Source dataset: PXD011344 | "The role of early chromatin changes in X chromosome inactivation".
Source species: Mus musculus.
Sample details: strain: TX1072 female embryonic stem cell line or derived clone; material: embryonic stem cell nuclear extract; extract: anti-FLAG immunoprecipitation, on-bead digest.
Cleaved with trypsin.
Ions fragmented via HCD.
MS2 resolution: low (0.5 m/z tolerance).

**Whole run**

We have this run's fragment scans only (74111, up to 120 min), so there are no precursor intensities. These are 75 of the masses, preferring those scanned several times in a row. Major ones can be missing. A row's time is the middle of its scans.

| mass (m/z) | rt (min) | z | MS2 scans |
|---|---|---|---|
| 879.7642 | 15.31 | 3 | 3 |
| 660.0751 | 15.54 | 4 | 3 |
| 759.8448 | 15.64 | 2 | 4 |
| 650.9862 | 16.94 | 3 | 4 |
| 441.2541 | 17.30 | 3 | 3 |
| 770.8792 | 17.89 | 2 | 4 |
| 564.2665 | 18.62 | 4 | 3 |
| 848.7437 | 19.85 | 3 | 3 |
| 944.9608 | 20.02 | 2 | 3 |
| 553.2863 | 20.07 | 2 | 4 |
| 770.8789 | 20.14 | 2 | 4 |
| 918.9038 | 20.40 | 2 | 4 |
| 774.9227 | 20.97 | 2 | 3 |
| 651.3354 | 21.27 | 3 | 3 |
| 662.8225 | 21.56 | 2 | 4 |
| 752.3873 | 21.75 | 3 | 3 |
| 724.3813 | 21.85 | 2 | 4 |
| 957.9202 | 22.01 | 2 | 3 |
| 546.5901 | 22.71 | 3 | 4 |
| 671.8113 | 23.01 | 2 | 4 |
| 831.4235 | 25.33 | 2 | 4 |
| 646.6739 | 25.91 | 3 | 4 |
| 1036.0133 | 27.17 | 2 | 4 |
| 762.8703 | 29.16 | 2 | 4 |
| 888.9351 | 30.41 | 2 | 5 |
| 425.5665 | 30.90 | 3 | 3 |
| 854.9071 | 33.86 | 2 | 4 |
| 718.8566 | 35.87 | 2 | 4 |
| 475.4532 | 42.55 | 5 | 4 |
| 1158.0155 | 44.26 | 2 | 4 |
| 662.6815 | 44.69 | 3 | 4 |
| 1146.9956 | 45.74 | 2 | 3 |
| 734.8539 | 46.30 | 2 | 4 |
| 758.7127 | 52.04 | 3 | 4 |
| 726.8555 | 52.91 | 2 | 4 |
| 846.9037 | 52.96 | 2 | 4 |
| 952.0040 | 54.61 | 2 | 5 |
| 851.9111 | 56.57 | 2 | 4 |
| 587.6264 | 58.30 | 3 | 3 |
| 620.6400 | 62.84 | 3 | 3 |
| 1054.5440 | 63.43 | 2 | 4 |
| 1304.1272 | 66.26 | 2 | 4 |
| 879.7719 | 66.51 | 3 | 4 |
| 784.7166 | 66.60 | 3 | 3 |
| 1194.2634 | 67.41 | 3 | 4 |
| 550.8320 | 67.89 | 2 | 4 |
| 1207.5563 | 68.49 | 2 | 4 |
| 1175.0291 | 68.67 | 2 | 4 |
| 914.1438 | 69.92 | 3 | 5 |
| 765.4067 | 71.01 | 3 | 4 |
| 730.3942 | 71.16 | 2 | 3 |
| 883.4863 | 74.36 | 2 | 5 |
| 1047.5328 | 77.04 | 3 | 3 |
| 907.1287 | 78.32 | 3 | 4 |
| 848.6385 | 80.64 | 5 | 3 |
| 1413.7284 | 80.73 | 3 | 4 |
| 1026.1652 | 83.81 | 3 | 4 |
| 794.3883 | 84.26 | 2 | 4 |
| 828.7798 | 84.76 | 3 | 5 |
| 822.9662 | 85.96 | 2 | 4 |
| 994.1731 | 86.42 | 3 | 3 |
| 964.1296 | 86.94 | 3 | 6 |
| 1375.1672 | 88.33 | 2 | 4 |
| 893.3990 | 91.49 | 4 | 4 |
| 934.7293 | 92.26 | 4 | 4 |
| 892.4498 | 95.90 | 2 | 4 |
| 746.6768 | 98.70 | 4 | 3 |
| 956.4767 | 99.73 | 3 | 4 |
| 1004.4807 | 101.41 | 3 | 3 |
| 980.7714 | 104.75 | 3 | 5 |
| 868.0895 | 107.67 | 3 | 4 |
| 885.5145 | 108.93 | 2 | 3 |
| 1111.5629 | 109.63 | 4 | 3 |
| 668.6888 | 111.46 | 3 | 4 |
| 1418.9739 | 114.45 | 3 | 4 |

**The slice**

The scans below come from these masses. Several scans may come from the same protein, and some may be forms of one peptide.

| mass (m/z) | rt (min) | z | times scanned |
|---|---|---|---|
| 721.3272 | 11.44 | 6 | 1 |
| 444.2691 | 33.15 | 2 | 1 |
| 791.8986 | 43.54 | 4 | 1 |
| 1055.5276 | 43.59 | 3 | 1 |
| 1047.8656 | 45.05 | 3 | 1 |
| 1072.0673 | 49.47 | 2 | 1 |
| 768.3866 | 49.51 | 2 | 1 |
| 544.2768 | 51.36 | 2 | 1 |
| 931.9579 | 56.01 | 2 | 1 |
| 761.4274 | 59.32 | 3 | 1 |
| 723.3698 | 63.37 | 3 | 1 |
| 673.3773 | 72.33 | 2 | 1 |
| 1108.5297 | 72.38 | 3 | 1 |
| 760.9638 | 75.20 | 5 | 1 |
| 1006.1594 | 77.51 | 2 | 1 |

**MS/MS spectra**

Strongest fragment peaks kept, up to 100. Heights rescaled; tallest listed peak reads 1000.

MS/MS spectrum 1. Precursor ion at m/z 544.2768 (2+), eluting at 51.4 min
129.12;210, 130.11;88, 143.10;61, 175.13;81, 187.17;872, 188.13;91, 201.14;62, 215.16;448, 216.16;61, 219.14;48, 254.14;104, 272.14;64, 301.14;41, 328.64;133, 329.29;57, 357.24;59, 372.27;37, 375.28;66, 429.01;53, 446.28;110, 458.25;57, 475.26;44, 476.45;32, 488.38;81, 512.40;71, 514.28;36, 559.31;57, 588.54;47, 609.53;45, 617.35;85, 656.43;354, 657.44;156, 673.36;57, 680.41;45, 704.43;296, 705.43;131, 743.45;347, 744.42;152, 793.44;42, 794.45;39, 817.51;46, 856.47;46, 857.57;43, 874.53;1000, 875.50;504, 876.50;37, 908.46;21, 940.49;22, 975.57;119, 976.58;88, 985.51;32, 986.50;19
Best candidate: none found

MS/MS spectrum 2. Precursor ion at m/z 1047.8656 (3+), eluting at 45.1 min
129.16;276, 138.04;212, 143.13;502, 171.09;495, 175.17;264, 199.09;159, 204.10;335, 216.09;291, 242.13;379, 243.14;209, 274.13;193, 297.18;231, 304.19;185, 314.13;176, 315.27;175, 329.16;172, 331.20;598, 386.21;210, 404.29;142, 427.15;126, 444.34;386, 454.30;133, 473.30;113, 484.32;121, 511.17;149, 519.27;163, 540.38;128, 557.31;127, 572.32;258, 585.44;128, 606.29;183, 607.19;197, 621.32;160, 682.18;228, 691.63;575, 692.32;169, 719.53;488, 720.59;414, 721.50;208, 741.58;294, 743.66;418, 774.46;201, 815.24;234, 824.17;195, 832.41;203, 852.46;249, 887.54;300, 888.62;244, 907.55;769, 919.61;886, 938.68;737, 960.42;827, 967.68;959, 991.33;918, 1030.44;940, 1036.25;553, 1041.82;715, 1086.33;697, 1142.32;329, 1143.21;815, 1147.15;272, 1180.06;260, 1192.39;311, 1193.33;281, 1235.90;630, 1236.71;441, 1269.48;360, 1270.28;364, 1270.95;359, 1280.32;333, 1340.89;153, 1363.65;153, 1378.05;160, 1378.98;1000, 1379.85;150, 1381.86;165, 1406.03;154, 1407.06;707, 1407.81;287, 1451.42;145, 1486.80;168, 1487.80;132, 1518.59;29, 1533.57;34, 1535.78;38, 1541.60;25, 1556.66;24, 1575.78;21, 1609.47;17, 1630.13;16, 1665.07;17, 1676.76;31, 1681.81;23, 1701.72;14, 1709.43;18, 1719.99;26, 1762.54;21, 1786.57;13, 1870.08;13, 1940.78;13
Best candidate: GIASGPTSSVLGAHTENQASSDSVLSDKLPSK selected as M+1 (70%); else GIASGPTSSVLGAHTEN[Deamidated]QASSDSVLSDKLPSK (15%)
The 1 Da shift has two readings: isotope or deamidation.
From: Round spermatid basic protein 1-like (Rsbn1l, D3Z0K6)
Peak annotations, taking the likeliest candidate:
129.16 → y1-H2O
143.13 → a2
171.09 → b2
216.09 → y2-H2O
242.13 → b3
314.13 → y3-NH3
329.16 → b4
331.20 → y3
386.21 → b5
444.34 → y4
572.32 → y5
774.46 → y7
824.17 → y24^3+
887.54 → y8
1041.82 → p-H2O^3+
1086.33 → y21^2+
1142.32 → y22^2+
1192.39 → y23^2+
1235.90 → y24^2+
1378.05 → y27^2+
1406.03 → b29^2+
1407.06 → y28^2+

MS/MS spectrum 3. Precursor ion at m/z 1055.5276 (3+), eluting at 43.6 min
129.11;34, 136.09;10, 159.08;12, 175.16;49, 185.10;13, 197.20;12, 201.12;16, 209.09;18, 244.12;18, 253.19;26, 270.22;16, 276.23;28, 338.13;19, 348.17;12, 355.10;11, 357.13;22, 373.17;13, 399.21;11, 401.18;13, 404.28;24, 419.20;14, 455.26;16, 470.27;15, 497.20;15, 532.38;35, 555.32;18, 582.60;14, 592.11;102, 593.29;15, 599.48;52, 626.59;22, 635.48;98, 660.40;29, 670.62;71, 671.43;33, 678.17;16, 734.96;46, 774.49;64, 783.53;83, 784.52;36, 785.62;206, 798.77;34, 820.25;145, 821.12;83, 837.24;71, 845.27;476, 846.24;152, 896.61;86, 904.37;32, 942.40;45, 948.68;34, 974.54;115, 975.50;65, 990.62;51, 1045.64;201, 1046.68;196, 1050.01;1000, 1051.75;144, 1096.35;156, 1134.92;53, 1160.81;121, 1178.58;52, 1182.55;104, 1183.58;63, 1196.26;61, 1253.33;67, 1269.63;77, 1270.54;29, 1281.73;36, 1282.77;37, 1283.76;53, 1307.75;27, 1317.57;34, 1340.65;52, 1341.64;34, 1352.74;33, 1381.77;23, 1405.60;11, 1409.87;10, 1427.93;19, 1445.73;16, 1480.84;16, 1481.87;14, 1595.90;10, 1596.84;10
Best candidate: IRSIEALLEAGQAQDTQASHAEANQQQTR (99%)
From: Ribosome-binding protein 1 (Rrbp1, Q99PL5)
Peak annotations:
175.16 → y1
253.19 → b2-NH3
276.23 → y2
357.13 → b3
404.28 → y3
532.38 → y4
592.11 → y10^2+
599.48 → b5
635.48 → y11^2+
660.40 → y5
670.62 → b6
671.43 → b6 13C
734.96 → y13^2+
774.49 → y6
783.53 → b7
784.52 → b7 13C
785.62 → y14^2+
798.77 → b15^2+
845.27 → y7
846.24 → y7 13C
896.61 → b8
942.40 → y17^2+
948.68 → b18^2+
974.54 → y8
975.50 → y8 13C
1045.64 → y9
1050.01 → p-H2O^3+
1051.75 → b20-H2O^2+
1096.35 → b21^2+
1134.92 → y21^2+
1160.81 → b22^2+
1182.55 → y10
1183.58 → y10 13C
1196.26 → b23^2+
1253.33 → b24^2+
1269.63 → y11
1270.54 → y11 13C
1281.73 → b12
1283.76 → y24^2+
1340.65 → y12
1341.64 → y12 13C
1352.74 → b13
1480.84 → b14
1481.87 → b14 13C
1595.90 → b15
1596.84 → b15 13C

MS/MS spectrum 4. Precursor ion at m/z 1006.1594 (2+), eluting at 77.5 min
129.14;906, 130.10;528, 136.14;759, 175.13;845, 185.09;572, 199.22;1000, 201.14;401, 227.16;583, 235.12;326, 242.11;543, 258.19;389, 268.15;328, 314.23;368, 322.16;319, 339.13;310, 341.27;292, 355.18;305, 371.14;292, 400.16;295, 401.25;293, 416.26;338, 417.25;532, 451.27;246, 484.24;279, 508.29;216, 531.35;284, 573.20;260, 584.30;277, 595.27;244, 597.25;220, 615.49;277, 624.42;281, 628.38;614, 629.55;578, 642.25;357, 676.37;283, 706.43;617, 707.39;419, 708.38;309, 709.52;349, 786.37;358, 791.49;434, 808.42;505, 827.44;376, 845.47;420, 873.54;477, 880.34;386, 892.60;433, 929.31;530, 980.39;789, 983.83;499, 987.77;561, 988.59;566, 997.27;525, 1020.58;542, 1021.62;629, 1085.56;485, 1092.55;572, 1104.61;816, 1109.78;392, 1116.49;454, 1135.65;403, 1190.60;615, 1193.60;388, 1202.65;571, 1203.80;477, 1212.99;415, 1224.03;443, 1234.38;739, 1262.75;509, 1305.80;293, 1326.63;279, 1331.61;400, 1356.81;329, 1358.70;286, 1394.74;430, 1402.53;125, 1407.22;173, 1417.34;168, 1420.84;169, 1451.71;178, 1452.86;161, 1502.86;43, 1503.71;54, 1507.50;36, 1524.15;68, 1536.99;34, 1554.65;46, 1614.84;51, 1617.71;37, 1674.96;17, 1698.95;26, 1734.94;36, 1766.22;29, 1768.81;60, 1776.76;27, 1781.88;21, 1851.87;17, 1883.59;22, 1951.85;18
Best candidate: unassigned

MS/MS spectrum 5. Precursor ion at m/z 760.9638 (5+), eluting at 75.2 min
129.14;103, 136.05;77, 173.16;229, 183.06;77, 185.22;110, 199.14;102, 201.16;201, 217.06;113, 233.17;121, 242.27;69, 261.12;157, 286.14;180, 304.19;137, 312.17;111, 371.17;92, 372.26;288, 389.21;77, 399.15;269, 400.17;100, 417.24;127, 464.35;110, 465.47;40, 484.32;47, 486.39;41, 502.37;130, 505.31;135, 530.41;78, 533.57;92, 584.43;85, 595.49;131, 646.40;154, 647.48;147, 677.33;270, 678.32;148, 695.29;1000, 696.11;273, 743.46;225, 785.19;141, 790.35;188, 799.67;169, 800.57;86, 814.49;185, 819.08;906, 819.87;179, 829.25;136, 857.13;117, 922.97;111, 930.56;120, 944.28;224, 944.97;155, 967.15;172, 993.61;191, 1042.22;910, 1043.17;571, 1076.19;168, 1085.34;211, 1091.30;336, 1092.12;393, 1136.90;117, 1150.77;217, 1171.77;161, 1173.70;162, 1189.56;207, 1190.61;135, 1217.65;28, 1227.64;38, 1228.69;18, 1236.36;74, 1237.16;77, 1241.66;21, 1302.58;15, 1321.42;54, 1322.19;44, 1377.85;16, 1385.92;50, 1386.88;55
Best candidate: ISESIPYLKEGIESGDPGTDDGRFYFHLGDAMQR (99%)
From: Aspartyl/asparaginyl beta-hydroxylase (Asph, Q8BSY0)
Peak annotations:
136.05 → imm Y
173.16 → a2
183.06 → b2-H2O
201.16 → b2
286.14 → y2-NH3
312.17 → b3-H2O
389.21 → a4
399.15 → b4-H2O
400.17 → b4-H2O 13C
417.24 → b4
464.35 → y8^2+
505.31 → y4
530.41 → b5
677.33 → y6
678.32 → y6 13C
695.29 → y18^3+
790.35 → y7 or b7
799.67 → y13^2+
857.13 → y14^2+
967.15 → y26^3+
993.61 → y17^2+
1042.22 → y18^2+
1091.30 → y29^3+
1171.77 → y21^2+
1217.65 → b11
1236.36 → y22^2+
1321.42 → y24^2+
1385.92 → y25^2+

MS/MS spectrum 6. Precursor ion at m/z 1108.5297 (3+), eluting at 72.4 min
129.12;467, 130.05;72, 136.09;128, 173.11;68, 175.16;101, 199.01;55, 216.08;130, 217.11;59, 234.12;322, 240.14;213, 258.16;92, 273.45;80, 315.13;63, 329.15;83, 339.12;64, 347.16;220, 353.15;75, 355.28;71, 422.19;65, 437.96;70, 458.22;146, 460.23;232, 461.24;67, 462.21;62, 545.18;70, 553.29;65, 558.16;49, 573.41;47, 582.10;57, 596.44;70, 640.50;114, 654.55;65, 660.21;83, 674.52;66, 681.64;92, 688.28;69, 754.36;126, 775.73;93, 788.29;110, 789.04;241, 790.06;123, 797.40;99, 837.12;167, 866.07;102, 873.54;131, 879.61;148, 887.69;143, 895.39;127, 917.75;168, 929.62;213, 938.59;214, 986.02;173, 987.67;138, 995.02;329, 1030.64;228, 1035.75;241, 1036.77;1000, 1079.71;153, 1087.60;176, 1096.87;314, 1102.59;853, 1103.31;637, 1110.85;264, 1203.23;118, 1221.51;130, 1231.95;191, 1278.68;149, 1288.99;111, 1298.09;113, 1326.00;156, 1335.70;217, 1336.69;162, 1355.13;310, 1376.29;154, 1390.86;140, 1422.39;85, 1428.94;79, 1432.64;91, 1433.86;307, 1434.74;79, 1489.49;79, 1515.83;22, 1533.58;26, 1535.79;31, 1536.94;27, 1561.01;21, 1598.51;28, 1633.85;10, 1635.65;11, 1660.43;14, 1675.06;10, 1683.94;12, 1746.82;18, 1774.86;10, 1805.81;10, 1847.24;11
Best candidate: KESE[Dehydrated]SCDCLQGFQLTHSLGGGTGSGMGTLLISK (40%); else KES[Dehydrated]ESCDCLQGFQLTHSLGGGTGSGMGTLLISK (35%); else KE[Dehydrated]SESCDCLQGFQLTHSLGGGTGSGMGTLLISK (5%); else KESESCD[Dehydrated]CLQGFQLTHSLGGGTGSGMGTLLISK (5%)
Localization is not certain.
From: Tubulin beta-2B chain (Tubb2b, Q9CWF2) (or a close relative)
Peak annotations, taking the likeliest candidate:
129.12 → y1-H2O
173.11 → b3^2+
216.08 → y2-H2O
234.12 → y2
240.14 → b2-H2O
258.16 → b2
329.15 → y3-H2O
347.16 → y3
460.23 → y4
461.24 → y4 13C
553.29 → b10^2+
573.41 → y5
674.52 → y6
754.36 → b22^3+
775.73 → b14^2+
837.12 → y18^2+
887.69 → y19^2+
917.75 → b28^3+
929.62 → b17-H2O^2+
938.59 → b17^2+
986.02 → b18-H2O^2+
995.02 → b18^2+
1102.59 → p-H2O^3+
1203.23 → b24^2+
1221.51 → y13
1231.95 → b25^2+
1278.68 → y14
1326.00 → b27^2+
1335.70 → y15
1336.69 → y15 13C
1376.29 → b28^2+
1432.64 → b29^2+
1489.49 → b30^2+
1535.79 → y17
1536.94 → y17 13C
1598.51 → y32^2+

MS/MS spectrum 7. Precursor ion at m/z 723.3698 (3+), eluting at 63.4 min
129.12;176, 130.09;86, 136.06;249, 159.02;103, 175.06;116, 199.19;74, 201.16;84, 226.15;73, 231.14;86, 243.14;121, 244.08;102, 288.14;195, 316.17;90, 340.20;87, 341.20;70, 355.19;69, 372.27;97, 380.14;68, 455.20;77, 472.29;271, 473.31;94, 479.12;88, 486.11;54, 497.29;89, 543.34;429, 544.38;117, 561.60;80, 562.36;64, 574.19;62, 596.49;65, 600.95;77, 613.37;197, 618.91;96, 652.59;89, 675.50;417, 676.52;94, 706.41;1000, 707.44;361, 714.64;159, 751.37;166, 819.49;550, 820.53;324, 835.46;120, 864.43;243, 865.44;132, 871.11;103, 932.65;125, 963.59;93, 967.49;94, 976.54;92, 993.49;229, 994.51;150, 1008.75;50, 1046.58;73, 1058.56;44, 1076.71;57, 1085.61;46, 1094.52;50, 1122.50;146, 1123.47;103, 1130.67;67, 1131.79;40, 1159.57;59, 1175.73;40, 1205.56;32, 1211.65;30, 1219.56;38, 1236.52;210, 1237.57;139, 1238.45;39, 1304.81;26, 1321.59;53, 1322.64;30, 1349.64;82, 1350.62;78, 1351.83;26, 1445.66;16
Best candidate: TSRENYLEENLLYAPSLR (99%)
From: ATP-dependent RNA helicase DHX30 (Dhx30, Q99PU8)
Peak annotations:
136.06 → imm Y
175.06 → y1
288.14 → y2
455.20 → y4-NH3
472.29 → y4
473.31 → y4 13C
497.29 → b8^2+
543.34 → y5
544.38 → y5 13C
618.91 → b10^2+
675.50 → b11^2+
706.41 → y6
707.44 → y6 13C
751.37 → b6
819.49 → y7
820.53 → y7 13C
864.43 → b7
865.44 → b7 13C
932.65 → y8
976.54 → b8-NH3
993.49 → b8
994.51 → b8 13C
1046.58 → y9
1122.50 → b9
1123.47 → b9 13C
1175.73 → y10
1219.56 → b10-NH3
1236.52 → b10
1237.57 → b10 13C
1304.81 → y11
1349.64 → b11
1350.62 → b11 13C
1445.66 → b12-NH3

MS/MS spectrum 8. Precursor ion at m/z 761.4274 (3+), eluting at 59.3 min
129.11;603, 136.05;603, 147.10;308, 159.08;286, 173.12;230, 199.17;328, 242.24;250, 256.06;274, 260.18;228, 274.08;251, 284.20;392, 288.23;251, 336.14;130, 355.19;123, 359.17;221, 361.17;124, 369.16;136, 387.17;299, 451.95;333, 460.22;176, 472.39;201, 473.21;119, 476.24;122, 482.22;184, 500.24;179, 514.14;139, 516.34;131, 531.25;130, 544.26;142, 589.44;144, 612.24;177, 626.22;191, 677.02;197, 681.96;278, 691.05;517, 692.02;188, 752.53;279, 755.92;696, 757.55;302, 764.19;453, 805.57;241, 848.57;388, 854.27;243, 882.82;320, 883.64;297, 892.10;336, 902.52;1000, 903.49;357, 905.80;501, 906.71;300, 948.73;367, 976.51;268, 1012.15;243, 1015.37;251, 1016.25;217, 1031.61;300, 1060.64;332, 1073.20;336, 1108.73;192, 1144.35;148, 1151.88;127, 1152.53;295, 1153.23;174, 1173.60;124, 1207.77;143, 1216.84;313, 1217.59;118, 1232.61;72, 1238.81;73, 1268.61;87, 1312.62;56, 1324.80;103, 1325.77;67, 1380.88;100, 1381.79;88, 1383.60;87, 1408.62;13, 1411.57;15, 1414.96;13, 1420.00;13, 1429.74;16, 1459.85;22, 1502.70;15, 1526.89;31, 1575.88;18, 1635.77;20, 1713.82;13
Best candidate: GSELLKKPPTSLEPSMDIVLK (99%)
From: a variant or close relative of Ribosome-binding protein 1 (Rrbp1, Q99PL5)
Peak annotations:
129.11 → y1-H2O
147.10 → y1
242.24 → y2-H2O
256.06 → b3-H2O
260.18 → y2
274.08 → b3
359.17 → y3
369.16 → b4-H2O
387.17 → b4
451.95 → y8^2+
472.39 → y4
482.22 → b5-H2O
500.24 → b5
626.22 → b12^2+
681.96 → b13-H2O^2+
691.05 → b13^2+
764.19 → y14^2+
805.57 → y7
848.57 → b16^2+
892.10 → y16^2+
902.52 → y8
903.49 → y8 13C
905.80 → b17^2+
948.73 → y17^2+
1012.15 → b19^2+
1031.61 → y9
1380.88 → b13
1381.79 → b13 13C
1429.74 → y13
1459.85 → b14-H2O
1526.89 → y14

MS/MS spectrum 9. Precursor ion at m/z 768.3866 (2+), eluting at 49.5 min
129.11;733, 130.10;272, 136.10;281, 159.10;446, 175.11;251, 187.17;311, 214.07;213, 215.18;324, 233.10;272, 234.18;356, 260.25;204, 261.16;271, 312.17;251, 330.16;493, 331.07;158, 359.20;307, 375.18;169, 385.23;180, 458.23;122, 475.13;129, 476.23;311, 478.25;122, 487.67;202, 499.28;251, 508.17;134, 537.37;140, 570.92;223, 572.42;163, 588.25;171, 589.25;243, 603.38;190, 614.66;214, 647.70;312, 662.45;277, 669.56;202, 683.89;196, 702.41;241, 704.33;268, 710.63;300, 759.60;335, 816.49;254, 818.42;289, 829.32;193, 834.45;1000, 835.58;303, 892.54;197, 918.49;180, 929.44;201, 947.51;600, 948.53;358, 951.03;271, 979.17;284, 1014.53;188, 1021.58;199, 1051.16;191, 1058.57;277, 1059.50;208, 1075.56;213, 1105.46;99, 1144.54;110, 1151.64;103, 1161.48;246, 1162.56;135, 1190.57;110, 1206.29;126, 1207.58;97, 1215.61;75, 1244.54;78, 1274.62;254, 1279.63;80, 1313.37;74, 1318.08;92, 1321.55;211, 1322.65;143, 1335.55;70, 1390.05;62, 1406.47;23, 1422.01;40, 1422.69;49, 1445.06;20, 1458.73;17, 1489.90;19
Best candidate: ITDMQLGDSVEISK (99%)
From: Transcriptional repressor NF-X1 (Nfx1, B1AY10)
Peak annotations:
129.11 → y1-H2O
187.17 → a2
215.18 → b2
234.18 → y2
312.17 → b3-H2O
330.16 → b3
476.23 → y4
589.25 → b5
662.45 → y6
702.41 → b6
759.60 → p-H2O^2+
816.49 → y8-H2O
834.45 → y8
835.58 → y8 13C
947.51 → y9
948.53 → y9 13C
1058.57 → y10-NH3
1059.50 → y10-NH3 13C
1075.56 → y10
1274.62 → a12
1321.55 → y12
1322.65 → y12 13C
1422.69 → y13

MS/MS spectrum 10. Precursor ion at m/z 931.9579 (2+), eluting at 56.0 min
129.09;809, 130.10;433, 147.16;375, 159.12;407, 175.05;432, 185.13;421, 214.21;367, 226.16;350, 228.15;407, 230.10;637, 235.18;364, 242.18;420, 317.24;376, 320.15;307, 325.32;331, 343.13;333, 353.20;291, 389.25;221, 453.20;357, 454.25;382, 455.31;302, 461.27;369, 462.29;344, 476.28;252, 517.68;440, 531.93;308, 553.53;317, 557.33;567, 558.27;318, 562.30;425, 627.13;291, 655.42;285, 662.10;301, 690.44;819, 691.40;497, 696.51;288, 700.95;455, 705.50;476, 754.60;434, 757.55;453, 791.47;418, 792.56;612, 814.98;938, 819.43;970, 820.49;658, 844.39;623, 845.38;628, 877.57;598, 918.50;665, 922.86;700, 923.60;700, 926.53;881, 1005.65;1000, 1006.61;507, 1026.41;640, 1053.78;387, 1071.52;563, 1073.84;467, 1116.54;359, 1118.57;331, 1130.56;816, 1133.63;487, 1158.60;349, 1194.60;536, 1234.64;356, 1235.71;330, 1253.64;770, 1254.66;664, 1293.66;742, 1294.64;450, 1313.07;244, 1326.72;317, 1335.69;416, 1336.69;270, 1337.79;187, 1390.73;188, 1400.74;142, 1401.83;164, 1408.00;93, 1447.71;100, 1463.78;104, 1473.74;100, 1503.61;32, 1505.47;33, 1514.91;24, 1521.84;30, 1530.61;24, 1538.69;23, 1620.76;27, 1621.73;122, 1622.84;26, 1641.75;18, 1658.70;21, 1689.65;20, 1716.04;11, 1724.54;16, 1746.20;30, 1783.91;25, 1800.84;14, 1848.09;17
Best candidate: QITQVYGFYDECLRK (99%)
From: Serine/threonine-protein phosphatase 2A catalytic subunit beta isoform (Ppp2cb, P62715) (or a close relative)
Peak annotations:
129.09 → y1-H2O
147.16 → y1
214.21 → a2
242.18 → b2
325.32 → b3-H2O
343.13 → b3
453.20 → b4-H2O
454.25 → b4-NH3
922.86 → p-H2O^2+
926.53 → y7
1073.84 → y8
1130.56 → y9
1293.66 → y10
1294.64 → y10 13C
1447.71 → b12
1503.61 → y12-NH3
1621.73 → y13
1622.84 → y13 13C

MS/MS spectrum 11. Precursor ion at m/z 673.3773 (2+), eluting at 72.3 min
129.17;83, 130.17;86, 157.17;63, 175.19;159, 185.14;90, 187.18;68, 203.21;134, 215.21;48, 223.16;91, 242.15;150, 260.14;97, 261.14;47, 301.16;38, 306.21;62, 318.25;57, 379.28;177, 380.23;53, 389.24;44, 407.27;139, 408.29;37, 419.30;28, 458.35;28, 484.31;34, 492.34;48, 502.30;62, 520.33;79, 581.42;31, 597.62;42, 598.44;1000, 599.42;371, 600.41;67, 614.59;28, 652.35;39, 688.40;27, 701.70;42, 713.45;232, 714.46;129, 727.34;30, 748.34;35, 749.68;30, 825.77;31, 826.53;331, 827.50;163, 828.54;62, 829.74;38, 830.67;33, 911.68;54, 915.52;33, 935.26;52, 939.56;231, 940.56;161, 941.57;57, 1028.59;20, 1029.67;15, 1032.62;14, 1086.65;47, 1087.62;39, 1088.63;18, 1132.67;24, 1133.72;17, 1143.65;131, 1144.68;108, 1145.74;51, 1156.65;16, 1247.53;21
Best candidate: TSPSPERALFLK (40%)
From: Tripartite motif-containing protein 14 (Trim14, Q8BVW3), if the peptide is right
Peak annotations:
129.17 → y1-H2O
130.17 → y1-NH3
242.15 → y2-H2O
260.14 → y2
389.24 → y3-H2O
407.27 → y3
408.29 → y3 13C
502.30 → y4-H2O
520.33 → y4
581.42 → b6-H2O
826.53 → b8
827.50 → b8 13C
939.56 → b9
940.56 → b9 13C
1086.65 → b10
1087.62 → b10 13C

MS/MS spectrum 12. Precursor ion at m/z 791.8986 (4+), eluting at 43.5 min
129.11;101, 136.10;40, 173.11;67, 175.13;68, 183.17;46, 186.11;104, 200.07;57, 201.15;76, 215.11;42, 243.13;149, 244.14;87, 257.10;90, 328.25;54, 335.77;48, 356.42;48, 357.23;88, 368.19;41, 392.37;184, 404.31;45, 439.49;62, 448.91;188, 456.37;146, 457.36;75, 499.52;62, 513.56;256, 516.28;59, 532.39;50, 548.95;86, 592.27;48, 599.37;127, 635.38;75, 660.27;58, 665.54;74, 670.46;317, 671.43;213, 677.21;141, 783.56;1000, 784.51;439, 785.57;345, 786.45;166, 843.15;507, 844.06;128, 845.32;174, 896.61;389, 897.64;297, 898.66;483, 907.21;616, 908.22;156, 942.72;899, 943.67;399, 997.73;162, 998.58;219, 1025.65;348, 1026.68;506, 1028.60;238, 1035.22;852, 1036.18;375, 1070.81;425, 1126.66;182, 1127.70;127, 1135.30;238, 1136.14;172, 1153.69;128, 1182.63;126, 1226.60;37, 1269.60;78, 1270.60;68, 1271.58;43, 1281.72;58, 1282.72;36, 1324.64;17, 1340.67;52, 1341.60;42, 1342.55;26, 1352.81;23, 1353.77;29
Same neutral mass as scan 3, in a different charge state and at about the same time. Shared peaks include scan 3's y4, y5, y10, y11, y11^2+, y12, y17^2+ and y21^2+.
Best candidate: IRSIEALLEAGQAQDTQASHAEANQQQTR (99%)
From: Ribosome-binding protein 1 (Rrbp1, Q99PL5)
Peak annotations:
175.13 → y1
335.77 → b6^2+
357.23 → b3
392.37 → b7^2+
404.31 → y3
448.91 → b8^2+
513.56 → b9^2+
532.39 → y4
548.95 → b10^2+
599.37 → b5
635.38 → y11^2+
660.27 → y5
670.46 → b6
677.21 → b13^2+
783.56 → b7
784.51 → b7 13C
843.15 → y15^2+
896.61 → b8
907.21 → y16^2+
942.72 → y17^2+
1025.65 → b9
1028.60 → y9-NH3
1035.22 → y19^2+
1070.81 → y20^2+
1135.30 → y21^2+
1153.69 → b11
1182.63 → y10
1269.60 → y11
1270.60 → y11 13C
1281.72 → b12
1282.72 → b12 13C
1340.67 → y12
1341.60 → y12 13C
1352.81 → b13

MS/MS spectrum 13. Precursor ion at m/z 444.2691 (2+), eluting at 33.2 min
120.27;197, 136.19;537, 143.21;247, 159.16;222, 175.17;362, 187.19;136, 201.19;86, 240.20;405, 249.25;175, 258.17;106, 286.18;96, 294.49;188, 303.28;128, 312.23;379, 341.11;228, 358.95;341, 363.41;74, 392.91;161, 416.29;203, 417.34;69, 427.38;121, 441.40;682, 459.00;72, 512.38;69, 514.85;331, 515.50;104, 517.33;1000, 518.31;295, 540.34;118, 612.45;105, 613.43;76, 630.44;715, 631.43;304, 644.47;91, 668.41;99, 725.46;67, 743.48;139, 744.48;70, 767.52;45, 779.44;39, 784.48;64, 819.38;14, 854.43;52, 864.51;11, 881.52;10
Best candidate: GSLLTLQR (98%)
From: Aspartyl/asparaginyl beta-hydroxylase (Asph, Q8BSY0)
Peak annotations:
175.17 → y1
240.20 → b3-H2O
258.17 → b3
286.18 → y2-NH3
303.28 → y2
363.41 → y6-H2O^2+
416.29 → y3
417.34 → y3 13C
517.33 → y4
518.31 → y4 13C
612.45 → y5-H2O
630.44 → y5
631.43 → y5 13C
725.46 → y6-H2O
743.48 → y6
744.48 → y6 13C

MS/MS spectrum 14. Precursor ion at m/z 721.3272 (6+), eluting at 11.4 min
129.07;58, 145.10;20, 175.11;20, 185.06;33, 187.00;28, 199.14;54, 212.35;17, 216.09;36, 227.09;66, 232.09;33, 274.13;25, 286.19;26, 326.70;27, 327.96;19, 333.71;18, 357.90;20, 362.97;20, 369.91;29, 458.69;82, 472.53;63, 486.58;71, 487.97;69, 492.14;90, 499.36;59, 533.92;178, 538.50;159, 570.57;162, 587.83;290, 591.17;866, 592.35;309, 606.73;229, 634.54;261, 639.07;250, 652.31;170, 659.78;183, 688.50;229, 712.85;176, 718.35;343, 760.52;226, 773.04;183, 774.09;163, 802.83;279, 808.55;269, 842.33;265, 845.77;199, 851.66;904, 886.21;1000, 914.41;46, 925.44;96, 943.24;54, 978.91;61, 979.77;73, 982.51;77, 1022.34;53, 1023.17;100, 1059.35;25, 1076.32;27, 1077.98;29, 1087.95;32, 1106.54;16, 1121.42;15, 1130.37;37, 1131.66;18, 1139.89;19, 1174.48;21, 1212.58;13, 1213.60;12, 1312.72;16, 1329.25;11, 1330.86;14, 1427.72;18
Best candidate: unknown

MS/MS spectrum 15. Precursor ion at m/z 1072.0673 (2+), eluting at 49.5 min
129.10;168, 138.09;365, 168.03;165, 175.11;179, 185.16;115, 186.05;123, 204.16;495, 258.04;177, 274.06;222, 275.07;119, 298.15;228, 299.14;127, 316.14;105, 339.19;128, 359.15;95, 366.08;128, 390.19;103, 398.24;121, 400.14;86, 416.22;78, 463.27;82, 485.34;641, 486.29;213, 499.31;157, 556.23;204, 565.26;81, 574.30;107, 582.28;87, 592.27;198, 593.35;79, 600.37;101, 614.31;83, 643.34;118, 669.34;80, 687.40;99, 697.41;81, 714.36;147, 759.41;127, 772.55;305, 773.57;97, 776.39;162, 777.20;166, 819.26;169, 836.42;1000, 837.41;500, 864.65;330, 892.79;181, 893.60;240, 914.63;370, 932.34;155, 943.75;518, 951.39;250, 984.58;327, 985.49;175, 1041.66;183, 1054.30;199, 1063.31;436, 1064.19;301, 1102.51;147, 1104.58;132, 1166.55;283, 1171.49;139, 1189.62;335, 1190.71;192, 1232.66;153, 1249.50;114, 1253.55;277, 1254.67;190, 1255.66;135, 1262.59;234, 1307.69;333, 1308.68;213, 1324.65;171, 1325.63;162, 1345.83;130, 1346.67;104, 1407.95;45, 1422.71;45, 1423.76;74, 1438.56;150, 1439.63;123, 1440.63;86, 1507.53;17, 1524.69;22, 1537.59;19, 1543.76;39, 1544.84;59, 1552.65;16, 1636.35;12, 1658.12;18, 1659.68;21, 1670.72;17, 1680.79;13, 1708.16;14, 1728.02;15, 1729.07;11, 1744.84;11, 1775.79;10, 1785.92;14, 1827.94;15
Best candidate: SAVTGPSPTGVSSTSLASAPLQK (99%)
From: Proline and serine-rich protein 3 (Proser3, Q7TSA6)
Peak annotations:
129.10 → y1-H2O
258.04 → b3
359.15 → b4
398.24 → b5-H2O
416.22 → b5
485.34 → y4
486.29 → y4 13C
556.23 → y5
582.28 → b7-H2O
600.37 → b7
643.34 → y6
669.34 → a8
697.41 → b8
714.36 → y7
772.55 → y16^2+
864.65 → y18^2+
914.63 → y9
943.75 → y20^2+
1041.66 → b12
1063.31 → p-H2O^2+
1102.51 → y11
1189.62 → y12
1190.71 → y12 13C
1345.83 → y14
1346.67 → y14 13C
1543.76 → y16

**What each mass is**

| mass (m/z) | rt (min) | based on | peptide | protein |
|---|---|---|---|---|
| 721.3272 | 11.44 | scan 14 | unknown | - |
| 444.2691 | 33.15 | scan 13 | GSLLTLQR | Asph |
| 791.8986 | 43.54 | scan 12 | IRSIEALLEAGQAQDTQASHAEANQQQTR | Rrbp1 |
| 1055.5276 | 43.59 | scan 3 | IRSIEALLEAGQAQDTQASHAEANQQQTR | Rrbp1 |
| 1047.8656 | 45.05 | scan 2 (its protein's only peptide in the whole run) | GIASGPTSSVLGAHTENQASSDSVLSDKLPSK selected as M+1 (uncertain) | Rsbn1l (rests on one peptide) |
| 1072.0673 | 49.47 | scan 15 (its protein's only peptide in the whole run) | SAVTGPSPTGVSSTSLASAPLQK | Proser3 (rests on one peptide) |
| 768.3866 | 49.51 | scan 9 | ITDMQLGDSVEISK | Nfx1 |
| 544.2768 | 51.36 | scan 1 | unknown | - |
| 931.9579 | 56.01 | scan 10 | QITQVYGFYDECLRK | Ppp2cb (or a close relative) |
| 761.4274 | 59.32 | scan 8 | GSELLKKPPTSLEPSMDIVLK | a variant or close relative of Rrbp1 |
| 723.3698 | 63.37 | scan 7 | TSRENYLEENLLYAPSLR | Dhx30 |
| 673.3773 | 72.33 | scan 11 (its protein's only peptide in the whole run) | TSPSPERALFLK (only a guess) | Trim14, if the peptide is right (rests on one peptide) |
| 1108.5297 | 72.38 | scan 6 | KESE[Dehydrated]SCDCLQGFQLTHSLGGGTGSGMGTLLISK (site uncertain) | Tubb2b (or a close relative) |
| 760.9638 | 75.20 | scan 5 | ISESIPYLKEGIESGDPGTDDGRFYFHLGDAMQR | Asph |
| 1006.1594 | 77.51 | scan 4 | unknown | - |

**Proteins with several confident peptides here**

- Scans 3, 8 and 12: 2 peptides of Ribosome-binding protein 1 (Rrbp1, Q99PL5) or of its close relatives.
- Scans 5 and 13: 2 peptides of Aspartyl/asparaginyl beta-hydroxylase (Asph, Q8BSY0). These scans cover residues 421-428 and 487-520 of its 741 residues.